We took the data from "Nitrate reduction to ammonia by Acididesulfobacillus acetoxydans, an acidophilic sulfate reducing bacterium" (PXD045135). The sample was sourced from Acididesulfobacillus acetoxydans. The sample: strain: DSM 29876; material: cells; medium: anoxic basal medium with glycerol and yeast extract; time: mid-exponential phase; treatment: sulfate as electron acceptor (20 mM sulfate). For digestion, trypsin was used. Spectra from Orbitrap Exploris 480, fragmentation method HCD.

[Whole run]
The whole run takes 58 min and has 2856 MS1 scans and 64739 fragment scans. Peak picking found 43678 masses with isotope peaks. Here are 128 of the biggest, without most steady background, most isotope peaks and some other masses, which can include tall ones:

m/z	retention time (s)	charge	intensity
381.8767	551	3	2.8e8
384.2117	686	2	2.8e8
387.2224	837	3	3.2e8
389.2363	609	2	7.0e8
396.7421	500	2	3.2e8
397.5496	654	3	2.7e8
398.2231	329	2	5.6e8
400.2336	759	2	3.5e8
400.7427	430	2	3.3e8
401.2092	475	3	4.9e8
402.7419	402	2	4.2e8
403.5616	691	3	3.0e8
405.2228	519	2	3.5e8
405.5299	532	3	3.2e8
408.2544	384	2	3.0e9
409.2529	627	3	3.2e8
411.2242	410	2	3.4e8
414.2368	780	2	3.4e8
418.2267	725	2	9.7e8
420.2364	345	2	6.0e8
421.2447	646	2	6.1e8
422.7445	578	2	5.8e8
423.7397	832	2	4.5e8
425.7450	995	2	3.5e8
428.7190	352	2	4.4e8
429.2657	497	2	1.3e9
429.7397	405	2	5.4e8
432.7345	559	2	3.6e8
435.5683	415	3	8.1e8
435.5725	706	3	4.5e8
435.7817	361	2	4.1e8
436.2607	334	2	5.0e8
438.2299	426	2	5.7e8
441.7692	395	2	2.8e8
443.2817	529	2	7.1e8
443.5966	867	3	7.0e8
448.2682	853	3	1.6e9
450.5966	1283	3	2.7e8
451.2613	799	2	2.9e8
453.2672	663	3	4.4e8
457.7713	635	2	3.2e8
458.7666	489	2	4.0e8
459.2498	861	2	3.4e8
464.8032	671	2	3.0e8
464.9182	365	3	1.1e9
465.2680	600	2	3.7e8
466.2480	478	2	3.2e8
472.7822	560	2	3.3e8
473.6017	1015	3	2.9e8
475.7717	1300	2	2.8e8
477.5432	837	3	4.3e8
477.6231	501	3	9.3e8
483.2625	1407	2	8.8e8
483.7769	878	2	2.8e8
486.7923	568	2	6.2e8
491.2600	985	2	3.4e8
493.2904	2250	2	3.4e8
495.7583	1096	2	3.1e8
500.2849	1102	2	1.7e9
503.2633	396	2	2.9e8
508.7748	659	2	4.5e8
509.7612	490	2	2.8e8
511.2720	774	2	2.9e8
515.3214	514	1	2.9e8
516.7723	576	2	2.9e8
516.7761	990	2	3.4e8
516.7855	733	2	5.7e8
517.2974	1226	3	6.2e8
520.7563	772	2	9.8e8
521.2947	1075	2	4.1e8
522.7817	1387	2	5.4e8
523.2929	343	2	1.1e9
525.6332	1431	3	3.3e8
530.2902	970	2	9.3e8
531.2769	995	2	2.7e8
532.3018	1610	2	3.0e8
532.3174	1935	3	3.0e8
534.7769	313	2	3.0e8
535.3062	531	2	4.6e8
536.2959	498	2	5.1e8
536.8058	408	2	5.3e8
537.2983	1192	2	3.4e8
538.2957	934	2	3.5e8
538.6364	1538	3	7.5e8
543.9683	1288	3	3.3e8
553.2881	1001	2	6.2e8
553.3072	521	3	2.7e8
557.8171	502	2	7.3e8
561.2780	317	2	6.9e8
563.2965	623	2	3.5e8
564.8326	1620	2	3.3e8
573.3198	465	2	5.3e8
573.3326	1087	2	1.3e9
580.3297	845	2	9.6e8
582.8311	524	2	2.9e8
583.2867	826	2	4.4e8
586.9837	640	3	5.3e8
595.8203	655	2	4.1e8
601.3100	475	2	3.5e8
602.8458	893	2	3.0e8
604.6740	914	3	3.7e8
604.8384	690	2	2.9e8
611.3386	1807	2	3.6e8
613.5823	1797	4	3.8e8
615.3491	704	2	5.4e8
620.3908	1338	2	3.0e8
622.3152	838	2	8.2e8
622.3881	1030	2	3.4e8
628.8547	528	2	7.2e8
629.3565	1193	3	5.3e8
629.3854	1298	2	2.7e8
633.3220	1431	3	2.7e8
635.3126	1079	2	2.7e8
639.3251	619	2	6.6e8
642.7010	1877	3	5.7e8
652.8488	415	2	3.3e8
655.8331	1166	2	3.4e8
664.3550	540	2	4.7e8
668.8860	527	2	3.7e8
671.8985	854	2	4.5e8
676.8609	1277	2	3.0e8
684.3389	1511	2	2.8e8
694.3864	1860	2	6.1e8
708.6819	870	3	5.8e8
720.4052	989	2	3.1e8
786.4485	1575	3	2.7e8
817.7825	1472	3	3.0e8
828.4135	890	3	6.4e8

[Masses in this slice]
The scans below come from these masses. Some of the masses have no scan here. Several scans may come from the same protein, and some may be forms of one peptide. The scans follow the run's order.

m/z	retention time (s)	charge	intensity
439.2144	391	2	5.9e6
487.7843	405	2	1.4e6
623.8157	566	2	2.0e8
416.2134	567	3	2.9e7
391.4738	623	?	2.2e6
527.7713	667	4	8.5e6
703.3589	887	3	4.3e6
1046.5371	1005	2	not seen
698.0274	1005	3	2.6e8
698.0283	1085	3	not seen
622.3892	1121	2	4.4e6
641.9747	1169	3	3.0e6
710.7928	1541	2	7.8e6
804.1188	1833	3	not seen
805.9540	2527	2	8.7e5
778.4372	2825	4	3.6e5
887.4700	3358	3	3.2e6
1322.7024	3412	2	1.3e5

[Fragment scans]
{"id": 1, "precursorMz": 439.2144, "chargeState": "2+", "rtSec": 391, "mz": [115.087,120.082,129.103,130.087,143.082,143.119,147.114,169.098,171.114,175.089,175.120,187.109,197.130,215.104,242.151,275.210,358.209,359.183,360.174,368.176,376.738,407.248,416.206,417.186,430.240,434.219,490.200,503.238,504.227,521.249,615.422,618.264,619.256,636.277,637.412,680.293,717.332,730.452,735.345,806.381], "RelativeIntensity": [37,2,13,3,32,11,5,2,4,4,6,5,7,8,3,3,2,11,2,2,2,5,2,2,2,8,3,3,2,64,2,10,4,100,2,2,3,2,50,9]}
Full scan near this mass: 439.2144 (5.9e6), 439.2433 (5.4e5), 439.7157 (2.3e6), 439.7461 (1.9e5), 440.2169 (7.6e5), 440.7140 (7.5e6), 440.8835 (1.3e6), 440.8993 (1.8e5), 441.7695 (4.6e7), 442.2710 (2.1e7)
Rank 1: AAVDSGW(ox)R
Certainty: moderate, 75%
Could also be: something else [very low, 25%]
From: Electron transfer flavoprotein subunit alpha (DEACI_0460, A0A8S0WVS4), if the peptide is right
Peak assignments: {"636.277": "y5", "521.249": "y4", "735.345": "y6", "115.087": "a2", "143.082": "b2", "143.119": "AV-CO internal", "359.183": "y2-H2O", "618.264": "y5-H2O", "806.381": "y7", "434.219": "y3", "215.104": "VD internal", "175.120": "y1", "187.109": "VD-CO internal", "619.256": "y5-NH3", "171.114": "AV internal", "242.151": "b3", "503.238": "y4-H2O", "717.332": "y6-H2O", "504.227": "y4-NH3", "368.176": "y6²⁺", "417.186": "y3-NH3", "416.206": "y3-H2O"}

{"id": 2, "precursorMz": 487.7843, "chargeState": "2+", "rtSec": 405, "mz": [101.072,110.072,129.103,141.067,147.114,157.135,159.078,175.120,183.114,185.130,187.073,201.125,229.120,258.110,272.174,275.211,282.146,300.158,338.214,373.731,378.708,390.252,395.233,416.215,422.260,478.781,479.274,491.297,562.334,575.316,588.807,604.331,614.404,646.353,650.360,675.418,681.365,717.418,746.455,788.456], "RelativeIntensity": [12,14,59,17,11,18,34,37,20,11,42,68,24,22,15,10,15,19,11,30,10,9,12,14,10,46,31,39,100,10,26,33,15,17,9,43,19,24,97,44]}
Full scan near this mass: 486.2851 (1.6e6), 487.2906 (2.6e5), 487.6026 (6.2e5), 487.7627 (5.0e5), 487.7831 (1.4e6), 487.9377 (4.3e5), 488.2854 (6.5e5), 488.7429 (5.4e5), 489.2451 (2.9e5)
Rank 1: EVALATSKR
Certainty: high, 90%
From: Electron transfer flavoprotein subunit alpha (DEACI_0460, A0A8S0WVS4)
Peak assignments: {"562.334": "y5", "746.455": "y7", "201.125": "a2", "478.781": "p-H2O²⁺", "675.418": "y6", "491.297": "y4", "175.120": "y1", "479.274": "p-NH3²⁺", "373.731": "y7²⁺", "229.120": "b2", "300.158": "b3", "157.135": "AL-CO internal", "282.146": "b3-H2O", "395.233": "b4-H2O", "185.130": "AL internal", "338.214": "y6²⁺", "390.252": "y3"}

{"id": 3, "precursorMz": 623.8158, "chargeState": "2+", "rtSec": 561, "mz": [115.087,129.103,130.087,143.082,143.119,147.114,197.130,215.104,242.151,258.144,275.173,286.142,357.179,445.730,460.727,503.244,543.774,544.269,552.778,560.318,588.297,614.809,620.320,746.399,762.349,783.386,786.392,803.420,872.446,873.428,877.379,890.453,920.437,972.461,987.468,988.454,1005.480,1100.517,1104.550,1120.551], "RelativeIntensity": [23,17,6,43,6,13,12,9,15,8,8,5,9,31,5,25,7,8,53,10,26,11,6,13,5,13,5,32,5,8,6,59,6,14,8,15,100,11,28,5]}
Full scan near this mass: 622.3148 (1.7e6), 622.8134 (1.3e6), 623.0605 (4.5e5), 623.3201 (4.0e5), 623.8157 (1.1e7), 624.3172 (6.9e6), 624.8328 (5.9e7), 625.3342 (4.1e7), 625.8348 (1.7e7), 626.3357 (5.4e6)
Rank 1: AAVDSGWREQK
Certainty: very high, 99%
From: Electron transfer flavoprotein subunit alpha (DEACI_0460, A0A8S0WVS4)
Peak assignments: {"1005.480": "y8", "890.453": "y7", "552.778": "y9²⁺", "143.082": "b2", "803.420": "y6", "445.730": "y7²⁺", "1104.550": "y9", "588.297": "y10²⁺", "503.244": "y8²⁺", "115.087": "a2", "129.103": "y1-H2O", "242.151": "b3", "988.454": "y8-NH3", "972.461": "b9", "147.114": "y1", "746.399": "y5", "614.809": "p-H2O²⁺", "1100.517": "b10", "560.318": "y4", "215.104": "VD internal", "357.179": "b4", "987.468": "y8-H2O", "544.269": "y9-NH3²⁺", "275.173": "y2", "258.144": "y2-NH3", "873.428": "y7-NH3", "543.774": "y9-H2O²⁺", "130.087": "y1-NH3", "286.142": "AVD internal", "786.392": "y6-NH3", "872.446": "y7-H2O"}

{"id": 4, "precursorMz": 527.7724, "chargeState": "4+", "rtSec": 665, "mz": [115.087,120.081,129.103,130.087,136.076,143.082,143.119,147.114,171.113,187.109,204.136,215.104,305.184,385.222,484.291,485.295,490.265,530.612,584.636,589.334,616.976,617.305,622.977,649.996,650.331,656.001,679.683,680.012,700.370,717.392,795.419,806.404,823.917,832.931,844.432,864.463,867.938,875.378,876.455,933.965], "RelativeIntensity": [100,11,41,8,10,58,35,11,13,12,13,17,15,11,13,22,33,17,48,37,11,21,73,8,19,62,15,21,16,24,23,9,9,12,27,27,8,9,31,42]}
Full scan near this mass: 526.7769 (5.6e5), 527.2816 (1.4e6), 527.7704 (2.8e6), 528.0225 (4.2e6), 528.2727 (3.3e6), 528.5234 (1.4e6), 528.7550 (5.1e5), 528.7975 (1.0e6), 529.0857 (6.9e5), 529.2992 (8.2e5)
Relative to scan 3, this peptide measures about 861.44 Da heavier. Shared peaks include that scan's b2 and y1. Shifted by that mass, divided by the ion's charge: scan 3's y7²⁺ to 876.455 (y15²⁺ here), y8²⁺ to 933.965 (y16²⁺ here).
Rank 1: AAVDSGW(ox)REQKFQVGQTGK
Certainty: moderate, 65%
Could also be: something else [very low, 35%]
From: Electron transfer flavoprotein subunit alpha (DEACI_0460, A0A8S0WVS4), if the peptide is right
Peak assignments: {"115.087": "a2", "622.977": "y16³⁺", "656.001": "y17³⁺", "143.082": "b2", "584.636": "y15³⁺", "933.965": "y16²⁺", "129.103": "y1-H2O", "589.334": "y6", "143.119": "AV-CO internal", "490.265": "y5", "876.455": "y15²⁺", "864.463": "y8", "717.392": "y7", "795.419": "y13-H2O²⁺", "680.012": "y18³⁺ M+1", "215.104": "VD internal", "700.370": "y7-NH3", "679.683": "y18³⁺", "305.184": "y3", "171.113": "AV internal", "204.136": "y2", "187.109": "y2-NH3", "832.931": "y14²⁺", "147.114": "y1", "120.081": "immonium F", "867.938": "y15-NH3²⁺", "130.087": "y1-NH3"}

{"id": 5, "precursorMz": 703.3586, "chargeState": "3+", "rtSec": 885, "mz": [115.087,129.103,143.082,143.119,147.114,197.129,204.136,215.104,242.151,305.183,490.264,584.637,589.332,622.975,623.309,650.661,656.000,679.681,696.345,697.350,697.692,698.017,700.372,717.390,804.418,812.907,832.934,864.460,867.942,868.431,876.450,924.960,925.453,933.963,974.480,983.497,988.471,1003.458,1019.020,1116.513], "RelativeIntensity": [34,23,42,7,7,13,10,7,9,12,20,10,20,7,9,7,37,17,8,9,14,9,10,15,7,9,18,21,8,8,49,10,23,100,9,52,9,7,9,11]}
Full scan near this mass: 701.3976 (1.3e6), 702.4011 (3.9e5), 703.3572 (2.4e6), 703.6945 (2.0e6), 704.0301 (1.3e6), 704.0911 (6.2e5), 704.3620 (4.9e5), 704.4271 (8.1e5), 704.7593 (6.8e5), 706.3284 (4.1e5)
Relative to scan 3, this peptide measures about 861.44 Da heavier. The peaks in common include scan 3's b2, b3 and y1. Moved by the same mass, divided by the ion's charge: that scan's y7²⁺ to 876.450 (y15²⁺ here), y8²⁺ to 933.963 (y16²⁺ here), y9²⁺ to 983.497 (y17²⁺ here), y10²⁺ to 1019.020 (y18²⁺ here).
Rank 1: AAVDSGW(ox)REQKFQVGQTGK
Certainty: moderate, 70%
Could also be: something else [very low, 30%]
From: Electron transfer flavoprotein subunit alpha (DEACI_0460, A0A8S0WVS4), if the peptide is right
Peak assignments: {"933.963": "y16²⁺", "983.497": "y17²⁺", "876.450": "y15²⁺", "143.082": "b2", "656.000": "y17³⁺", "115.087": "a2", "129.103": "y1-H2O", "925.453": "y16-NH3²⁺", "864.460": "y8", "490.264": "y5", "589.332": "y6", "832.934": "y14²⁺", "679.681": "y18³⁺", "717.390": "y7", "305.183": "y3", "1116.513": "b10", "924.960": "y16-H2O²⁺", "204.136": "y2", "700.372": "y7-NH3", "1019.020": "y18²⁺", "623.309": "y16³⁺ M+1", "697.350": "p-H2O³⁺", "242.151": "b3", "867.942": "y15-NH3²⁺", "696.345": "b12²⁺", "622.975": "y16³⁺", "804.418": "y13²⁺", "147.114": "y1", "215.104": "VD internal"}

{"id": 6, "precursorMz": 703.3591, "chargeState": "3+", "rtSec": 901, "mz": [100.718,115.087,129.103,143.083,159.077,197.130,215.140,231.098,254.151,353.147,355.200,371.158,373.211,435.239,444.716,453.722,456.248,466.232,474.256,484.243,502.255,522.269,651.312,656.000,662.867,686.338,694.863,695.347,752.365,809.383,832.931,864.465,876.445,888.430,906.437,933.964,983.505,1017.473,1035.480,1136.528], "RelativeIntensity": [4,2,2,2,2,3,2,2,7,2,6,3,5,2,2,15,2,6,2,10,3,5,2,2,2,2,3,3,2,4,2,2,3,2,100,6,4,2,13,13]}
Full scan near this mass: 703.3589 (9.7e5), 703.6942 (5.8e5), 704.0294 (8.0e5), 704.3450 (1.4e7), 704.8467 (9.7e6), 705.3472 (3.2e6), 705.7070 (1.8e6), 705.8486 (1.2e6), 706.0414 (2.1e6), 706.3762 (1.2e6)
Rank 1: AAVDSGW(ox)REQKFQVGQTGK
Certainty: very low, 35%
Could also be: something else [moderate, 65%]
From: Electron transfer flavoprotein subunit alpha (DEACI_0460, A0A8S0WVS4), if the peptide is right
Peak assignments: {"933.964": "y16²⁺", "983.505": "y17²⁺", "694.863": "y12-NH3²⁺", "876.445": "y15²⁺", "143.083": "b2", "115.087": "a2", "656.000": "y17³⁺", "129.103": "y1-H2O", "864.465": "y8", "832.931": "y14²⁺"}

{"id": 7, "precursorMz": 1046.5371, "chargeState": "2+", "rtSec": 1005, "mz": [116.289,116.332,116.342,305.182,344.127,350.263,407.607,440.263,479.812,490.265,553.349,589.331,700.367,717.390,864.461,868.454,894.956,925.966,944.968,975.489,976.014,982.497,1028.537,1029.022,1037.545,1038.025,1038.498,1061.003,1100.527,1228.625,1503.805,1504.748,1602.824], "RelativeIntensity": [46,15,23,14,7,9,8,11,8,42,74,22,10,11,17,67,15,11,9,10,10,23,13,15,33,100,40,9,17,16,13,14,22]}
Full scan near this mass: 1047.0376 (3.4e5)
Relative to scan 3, this peptide measures about 845.44 Da heavier. Shared peaks include scan 3's b10. Moved by the same mass, divided by the ion's charge: that scan's y7²⁺ to 868.454 (y15²⁺ here), y8²⁺ to 925.966 (y16²⁺ here), y9²⁺ to 975.489 (y17²⁺ here).
Rank 1: AAVDSGWREQKFQVGQTGK
Certainty: very high, 99%
From: Electron transfer flavoprotein subunit alpha (DEACI_0460, A0A8S0WVS4)
Peak assignments: {"1038.025": "p-NH3²⁺", "868.454": "y15²⁺", "490.265": "y5", "1037.545": "p-H2O²⁺", "589.331": "y6", "1602.824": "b14", "864.461": "y8", "1100.527": "b10", "1228.625": "b11", "305.182": "y3", "717.390": "y7", "925.966": "y16²⁺", "700.367": "y7-NH3", "975.489": "y17²⁺", "944.968": "b17²⁺"}

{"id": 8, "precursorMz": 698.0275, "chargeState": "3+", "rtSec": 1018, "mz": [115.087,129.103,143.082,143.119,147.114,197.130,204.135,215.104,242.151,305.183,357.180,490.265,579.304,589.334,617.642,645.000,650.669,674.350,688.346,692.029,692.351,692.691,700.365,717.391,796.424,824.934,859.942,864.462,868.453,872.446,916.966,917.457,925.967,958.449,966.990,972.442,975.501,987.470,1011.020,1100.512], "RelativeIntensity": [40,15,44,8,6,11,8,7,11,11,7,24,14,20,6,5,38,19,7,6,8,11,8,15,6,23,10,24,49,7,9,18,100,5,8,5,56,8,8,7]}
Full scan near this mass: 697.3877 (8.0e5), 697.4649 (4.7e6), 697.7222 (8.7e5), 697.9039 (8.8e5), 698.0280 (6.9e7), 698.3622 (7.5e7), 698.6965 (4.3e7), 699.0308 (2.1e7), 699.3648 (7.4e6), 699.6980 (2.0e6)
Same neutral mass as scan 7, at another charge and at about the same time. The peaks in common include that scan's y3, y5, y6, y7, y8, y15²⁺, y16²⁺ and y17²⁺.
Rank 1: AAVDSGWREQKFQVGQTGK
Certainty: very high, 99%
From: Electron transfer flavoprotein subunit alpha (DEACI_0460, A0A8S0WVS4)
Peak assignments: {"925.967": "y16²⁺", "975.501": "y17²⁺", "868.453": "y15²⁺", "143.082": "b2", "115.087": "a2", "650.669": "y17³⁺", "490.265": "y5", "864.462": "y8", "824.934": "y14²⁺", "589.334": "y6", "674.350": "y18³⁺", "917.457": "y16-NH3²⁺", "129.103": "y1-H2O", "717.391": "y7", "242.151": "b3", "305.183": "y3", "692.691": "p-NH3³⁺ M+1", "859.942": "y15-NH3²⁺", "916.966": "y16-H2O²⁺", "1011.020": "y18²⁺", "700.365": "y7-NH3", "966.990": "y17-NH3²⁺", "204.135": "y2", "692.351": "p-NH3³⁺", "1100.512": "b10", "688.346": "b12²⁺", "215.104": "VD internal", "357.180": "b4", "796.424": "y13²⁺", "147.114": "y1", "617.642": "y16³⁺", "692.029": "p-H2O³⁺"}

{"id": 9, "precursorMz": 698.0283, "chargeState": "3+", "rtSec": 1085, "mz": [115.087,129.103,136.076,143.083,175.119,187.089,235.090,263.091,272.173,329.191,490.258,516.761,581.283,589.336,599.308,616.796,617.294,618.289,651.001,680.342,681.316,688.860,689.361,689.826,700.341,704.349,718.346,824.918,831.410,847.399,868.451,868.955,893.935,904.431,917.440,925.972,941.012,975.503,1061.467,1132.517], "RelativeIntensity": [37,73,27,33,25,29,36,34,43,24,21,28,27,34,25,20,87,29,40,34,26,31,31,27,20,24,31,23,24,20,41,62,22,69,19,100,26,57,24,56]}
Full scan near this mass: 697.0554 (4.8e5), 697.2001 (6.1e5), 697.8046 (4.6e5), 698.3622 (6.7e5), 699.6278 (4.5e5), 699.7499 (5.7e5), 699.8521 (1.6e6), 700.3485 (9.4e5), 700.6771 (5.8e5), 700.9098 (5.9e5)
The same precursor as scan 8. Recurring here: scan 8's b2, y5, y6, y15²⁺, y16²⁺ and y17²⁺.
Rank 1: AAVDSGWREQKFQVGQTGK
Certainty: high, 90%
From: Electron transfer flavoprotein subunit alpha (DEACI_0460, A0A8S0WVS4)
Peak assignments: {"925.972": "y16²⁺", "129.103": "y1-H2O", "868.955": "y15²⁺ M+1", "975.503": "y17²⁺", "868.451": "y15²⁺", "115.087": "a2", "589.336": "y6", "143.083": "b2", "490.258": "y5", "917.440": "y16-NH3²⁺"}

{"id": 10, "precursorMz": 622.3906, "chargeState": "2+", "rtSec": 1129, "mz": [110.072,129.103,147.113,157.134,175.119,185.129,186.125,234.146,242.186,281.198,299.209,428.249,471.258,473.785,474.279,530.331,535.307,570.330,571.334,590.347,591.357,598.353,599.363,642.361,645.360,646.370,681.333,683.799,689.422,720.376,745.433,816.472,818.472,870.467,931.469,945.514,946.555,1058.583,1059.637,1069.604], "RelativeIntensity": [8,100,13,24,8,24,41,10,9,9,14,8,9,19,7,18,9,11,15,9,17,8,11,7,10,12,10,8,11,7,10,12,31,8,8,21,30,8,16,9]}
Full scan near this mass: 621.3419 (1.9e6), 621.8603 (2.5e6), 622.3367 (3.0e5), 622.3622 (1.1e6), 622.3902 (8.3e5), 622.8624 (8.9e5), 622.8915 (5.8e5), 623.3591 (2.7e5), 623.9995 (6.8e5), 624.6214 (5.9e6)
Rank 1: AIIKEVALATSK
Certainty: very high, 99%
From: Electron transfer flavoprotein subunit alpha (DEACI_0460, A0A8S0WVS4)
Peak assignments: {"129.103": "y1-H2O", "818.472": "y8", "946.555": "y9", "185.129": "b2", "157.134": "a2", "473.785": "y9²⁺", "530.331": "y10²⁺", "1059.637": "y10", "147.113": "y1", "689.422": "y7", "234.146": "y2", "590.347": "y6", "428.249": "KEVA internal"}

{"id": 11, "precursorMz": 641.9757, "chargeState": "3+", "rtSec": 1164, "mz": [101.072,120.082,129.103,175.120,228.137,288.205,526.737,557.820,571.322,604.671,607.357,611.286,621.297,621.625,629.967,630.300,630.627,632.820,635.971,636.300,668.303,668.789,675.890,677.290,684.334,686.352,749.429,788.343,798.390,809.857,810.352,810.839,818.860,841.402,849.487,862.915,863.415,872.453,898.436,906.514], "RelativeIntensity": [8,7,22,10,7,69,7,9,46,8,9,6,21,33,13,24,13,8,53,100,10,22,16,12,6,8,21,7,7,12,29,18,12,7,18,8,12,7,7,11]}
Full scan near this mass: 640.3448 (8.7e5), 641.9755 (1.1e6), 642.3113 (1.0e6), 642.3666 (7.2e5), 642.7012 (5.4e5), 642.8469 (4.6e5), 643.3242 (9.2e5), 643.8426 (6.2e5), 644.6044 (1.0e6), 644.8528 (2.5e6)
Rank 1: QAEVEKETVSVDPADLR, carrying a calcium ion in place of two protons (+37.947 Da) at an undetermined site
Certainty: high, 90%
From: Electron transfer flavoprotein subunit alpha (DEACI_0460, A0A8S0WVS4)
Peak assignments: {"636.300": "p-NH3³⁺", "288.205": "y2", "635.971": "p-H2O³⁺", "571.322": "y5", "810.352": "b15-NH3²⁺", "668.789": "b12-NH3²⁺", "818.860": "b15²⁺", "809.857": "b15-H2O²⁺", "863.415": "y15²⁺ M+1", "668.303": "b12-H2O²⁺", "175.120": "y1", "686.352": "y6", "862.915": "y15²⁺", "101.072": "a1", "526.737": "b9²⁺", "872.453": "y8", "798.390": "y14²⁺", "898.436": "y16²⁺", "611.286": "y11-H2O²⁺", "684.334": "y12²⁺"}

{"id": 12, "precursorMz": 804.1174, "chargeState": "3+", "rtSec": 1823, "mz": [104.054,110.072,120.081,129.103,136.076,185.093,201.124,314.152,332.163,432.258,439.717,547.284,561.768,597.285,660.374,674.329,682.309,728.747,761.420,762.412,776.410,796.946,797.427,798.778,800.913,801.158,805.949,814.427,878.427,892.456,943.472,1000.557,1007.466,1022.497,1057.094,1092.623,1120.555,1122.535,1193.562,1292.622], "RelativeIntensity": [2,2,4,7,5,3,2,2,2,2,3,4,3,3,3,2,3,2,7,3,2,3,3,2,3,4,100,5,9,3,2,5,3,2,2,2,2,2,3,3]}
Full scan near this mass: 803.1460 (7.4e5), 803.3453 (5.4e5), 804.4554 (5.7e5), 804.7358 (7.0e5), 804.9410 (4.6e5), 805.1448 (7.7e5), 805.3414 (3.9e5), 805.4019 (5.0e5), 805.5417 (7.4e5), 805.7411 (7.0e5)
Rank 1: EVALATSKRPELVEADIIVSGGR
Certainty: very low, 35%
Could also be: something else [moderate, 65%]
From: Electron transfer flavoprotein subunit alpha (DEACI_0460, A0A8S0WVS4), if the peptide is right
Peak assignments: {"805.949": "y15²⁺", "796.946": "y15-H2O²⁺", "797.427": "y15-NH3²⁺", "762.412": "b14²⁺", "201.124": "a2"}

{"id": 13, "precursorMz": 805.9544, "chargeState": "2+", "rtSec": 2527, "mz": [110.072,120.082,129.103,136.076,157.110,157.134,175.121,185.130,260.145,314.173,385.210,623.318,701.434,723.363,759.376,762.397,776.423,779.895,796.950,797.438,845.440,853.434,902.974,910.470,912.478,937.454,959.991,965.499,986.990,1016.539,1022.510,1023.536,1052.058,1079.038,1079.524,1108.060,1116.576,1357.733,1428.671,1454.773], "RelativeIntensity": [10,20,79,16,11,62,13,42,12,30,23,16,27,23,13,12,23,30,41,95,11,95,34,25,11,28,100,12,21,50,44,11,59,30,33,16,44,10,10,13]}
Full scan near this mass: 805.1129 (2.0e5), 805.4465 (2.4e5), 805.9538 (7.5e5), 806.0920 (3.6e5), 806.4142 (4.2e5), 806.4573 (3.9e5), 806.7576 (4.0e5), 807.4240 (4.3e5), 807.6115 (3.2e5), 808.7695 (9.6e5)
Rank 1: RPELVEADIIVSGGR
Certainty: high, 90%
From: Electron transfer flavoprotein subunit alpha (DEACI_0460, A0A8S0WVS4)
Peak assignments: {"797.438": "p-NH3²⁺", "1016.539": "y10", "796.950": "p-H2O²⁺", "701.434": "y7", "910.470": "b8", "1454.773": "y14", "175.121": "y1", "157.110": "y1-H2O", "1023.536": "b9", "1357.733": "y13"}

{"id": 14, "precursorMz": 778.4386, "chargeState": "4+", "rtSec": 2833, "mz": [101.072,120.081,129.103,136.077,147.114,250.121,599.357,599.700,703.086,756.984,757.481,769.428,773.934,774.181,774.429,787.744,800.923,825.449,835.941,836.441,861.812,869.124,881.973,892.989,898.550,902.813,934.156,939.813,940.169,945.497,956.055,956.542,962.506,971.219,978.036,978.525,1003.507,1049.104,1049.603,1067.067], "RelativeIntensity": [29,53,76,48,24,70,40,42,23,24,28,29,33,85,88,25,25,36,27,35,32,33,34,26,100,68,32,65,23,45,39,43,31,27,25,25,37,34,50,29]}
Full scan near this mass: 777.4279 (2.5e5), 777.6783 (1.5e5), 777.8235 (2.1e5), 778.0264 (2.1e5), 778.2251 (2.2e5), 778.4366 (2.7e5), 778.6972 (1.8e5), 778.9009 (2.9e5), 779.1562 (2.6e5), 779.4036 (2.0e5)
Rank 1: QAEVEKETVSVDPADLRAIIKEVALATSK
Certainty: low, 60%
Could also be: something else [low, 40%]
From: Electron transfer flavoprotein subunit alpha (DEACI_0460, A0A8S0WVS4), if the peptide is right
Peak assignments: {"898.550": "y17²⁺", "774.429": "p-NH3⁴⁺ M+1", "774.181": "p-NH3⁴⁺", "129.103": "y1-H2O", "1049.603": "y20²⁺ M+1", "599.357": "y17³⁺", "956.055": "y18²⁺", "1049.104": "y20²⁺", "773.934": "p-H2O⁴⁺", "101.072": "a1", "757.481": "y14²⁺ M+1", "971.219": "y27³⁺", "147.114": "y1", "756.984": "y14²⁺"}

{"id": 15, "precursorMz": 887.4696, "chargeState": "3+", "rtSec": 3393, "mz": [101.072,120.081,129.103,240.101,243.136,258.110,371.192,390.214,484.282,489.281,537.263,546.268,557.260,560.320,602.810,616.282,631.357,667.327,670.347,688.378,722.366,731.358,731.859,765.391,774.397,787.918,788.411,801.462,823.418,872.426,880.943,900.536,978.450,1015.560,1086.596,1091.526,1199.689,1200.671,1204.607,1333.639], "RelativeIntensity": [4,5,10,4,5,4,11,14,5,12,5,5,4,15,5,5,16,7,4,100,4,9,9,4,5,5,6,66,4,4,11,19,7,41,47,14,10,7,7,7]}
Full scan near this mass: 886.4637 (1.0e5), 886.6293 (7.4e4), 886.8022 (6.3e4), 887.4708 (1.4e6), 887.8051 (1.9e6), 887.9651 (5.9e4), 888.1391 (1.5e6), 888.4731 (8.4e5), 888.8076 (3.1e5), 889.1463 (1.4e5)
Rank 1: GM(ox)KGPENFTILEQLADVIGAAVGASR
Certainty: very high, 99%
From: Electron transfer flavoprotein subunit alpha (DEACI_0460, A0A8S0WVS4)
Peak assignments: {"688.378": "y8", "801.462": "y9", "1086.596": "y12", "1015.560": "y11", "900.536": "y10", "631.357": "y7", "560.320": "y6", "1091.526": "b10", "390.214": "y4", "489.281": "y5", "880.943": "b16²⁺", "371.192": "LEQ internal", "1199.689": "y13", "731.859": "b13²⁺ M+1", "731.358": "b13²⁺", "1333.639": "b12", "667.327": "b12²⁺", "1204.607": "b11", "978.450": "b9", "243.136": "LE internal", "537.263": "b10-H2O²⁺", "546.268": "b10²⁺", "602.810": "b11²⁺", "616.282": "b6", "120.081": "immonium F", "484.282": "ILEQ internal", "101.072": "immonium Q", "240.101": "EQ-H2O internal", "258.110": "EQ internal", "872.426": "b16-NH3²⁺", "823.418": "b15²⁺", "722.366": "b13-H2O²⁺"}

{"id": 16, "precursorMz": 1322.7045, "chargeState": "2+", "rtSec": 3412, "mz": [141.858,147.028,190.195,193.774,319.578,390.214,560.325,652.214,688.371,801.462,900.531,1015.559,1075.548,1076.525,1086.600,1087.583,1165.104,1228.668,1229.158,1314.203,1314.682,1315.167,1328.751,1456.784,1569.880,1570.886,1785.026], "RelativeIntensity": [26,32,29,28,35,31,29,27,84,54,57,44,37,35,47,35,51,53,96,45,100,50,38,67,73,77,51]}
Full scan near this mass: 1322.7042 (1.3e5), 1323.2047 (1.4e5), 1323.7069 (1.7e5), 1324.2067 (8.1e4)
Relative to scan 15, this peptide measures about 15.99 Da lighter. The peaks in common include scan 15's y4, y8, y9, y10, y11 and y12.
Rank 1: GMKGPENFTILEQLADVIGAAVGASR
Certainty: high, 90%
From: Electron transfer flavoprotein subunit alpha (DEACI_0460, A0A8S0WVS4)
Peak assignments: {"688.371": "y8", "1570.886": "y16 M+1", "1569.880": "y16", "1456.784": "y15", "900.531": "y10", "801.462": "y9", "1228.668": "y24²⁺", "1086.600": "y12", "1015.559": "y11", "1087.583": "y21²⁺", "390.214": "y4"}

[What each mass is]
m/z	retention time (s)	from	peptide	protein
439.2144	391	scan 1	AAVDSGW(ox)R (uncertain)	Electron transfer flavoprotein subunit alpha (A0A8S0WVS4), if the peptide is right
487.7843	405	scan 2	EVALATSKR	Electron transfer flavoprotein subunit alpha (A0A8S0WVS4)
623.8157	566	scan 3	AAVDSGWREQK	Electron transfer flavoprotein subunit alpha (A0A8S0WVS4)
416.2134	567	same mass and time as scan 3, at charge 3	AAVDSGWREQK	Electron transfer flavoprotein subunit alpha (A0A8S0WVS4)
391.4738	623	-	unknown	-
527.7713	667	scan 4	AAVDSGW(ox)REQKFQVGQTGK (uncertain)	Electron transfer flavoprotein subunit alpha (A0A8S0WVS4), if the peptide is right
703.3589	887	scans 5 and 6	AAVDSGW(ox)REQKFQVGQTGK (uncertain)	Electron transfer flavoprotein subunit alpha (A0A8S0WVS4), if the peptide is right
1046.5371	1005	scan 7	AAVDSGWREQKFQVGQTGK	Electron transfer flavoprotein subunit alpha (A0A8S0WVS4)
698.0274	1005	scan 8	AAVDSGWREQKFQVGQTGK	Electron transfer flavoprotein subunit alpha (A0A8S0WVS4)
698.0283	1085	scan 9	AAVDSGWREQKFQVGQTGK	Electron transfer flavoprotein subunit alpha (A0A8S0WVS4)
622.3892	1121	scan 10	AIIKEVALATSK	Electron transfer flavoprotein subunit alpha (A0A8S0WVS4)
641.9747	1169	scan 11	QAEVEKETVSVDPADLR, carrying a calcium ion in place of two protons (+37.947 Da) at an undetermined site	Electron transfer flavoprotein subunit alpha (A0A8S0WVS4)
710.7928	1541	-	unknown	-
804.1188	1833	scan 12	EVALATSKRPELVEADIIVSGGR (only a guess)	Electron transfer flavoprotein subunit alpha (A0A8S0WVS4), if the peptide is right
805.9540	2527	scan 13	RPELVEADIIVSGGR	Electron transfer flavoprotein subunit alpha (A0A8S0WVS4)
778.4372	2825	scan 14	QAEVEKETVSVDPADLRAIIKEVALATSK (uncertain)	Electron transfer flavoprotein subunit alpha (A0A8S0WVS4), if the peptide is right
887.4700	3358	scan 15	GM(ox)KGPENFTILEQLADVIGAAVGASR	Electron transfer flavoprotein subunit alpha (A0A8S0WVS4)
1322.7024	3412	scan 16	GMKGPENFTILEQLADVIGAAVGASR	Electron transfer flavoprotein subunit alpha (A0A8S0WVS4)

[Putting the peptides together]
- Scans 2, 3, 7, 8, 9, 10, 11, 13, 15 and 16: 7 peptides of Electron transfer flavoprotein subunit alpha (DEACI_0460, A0A8S0WVS4). These scans cover residues 173-261 of its 329 residues. Scans 1, 4, 5, 6, 12 and 14 may belong here too.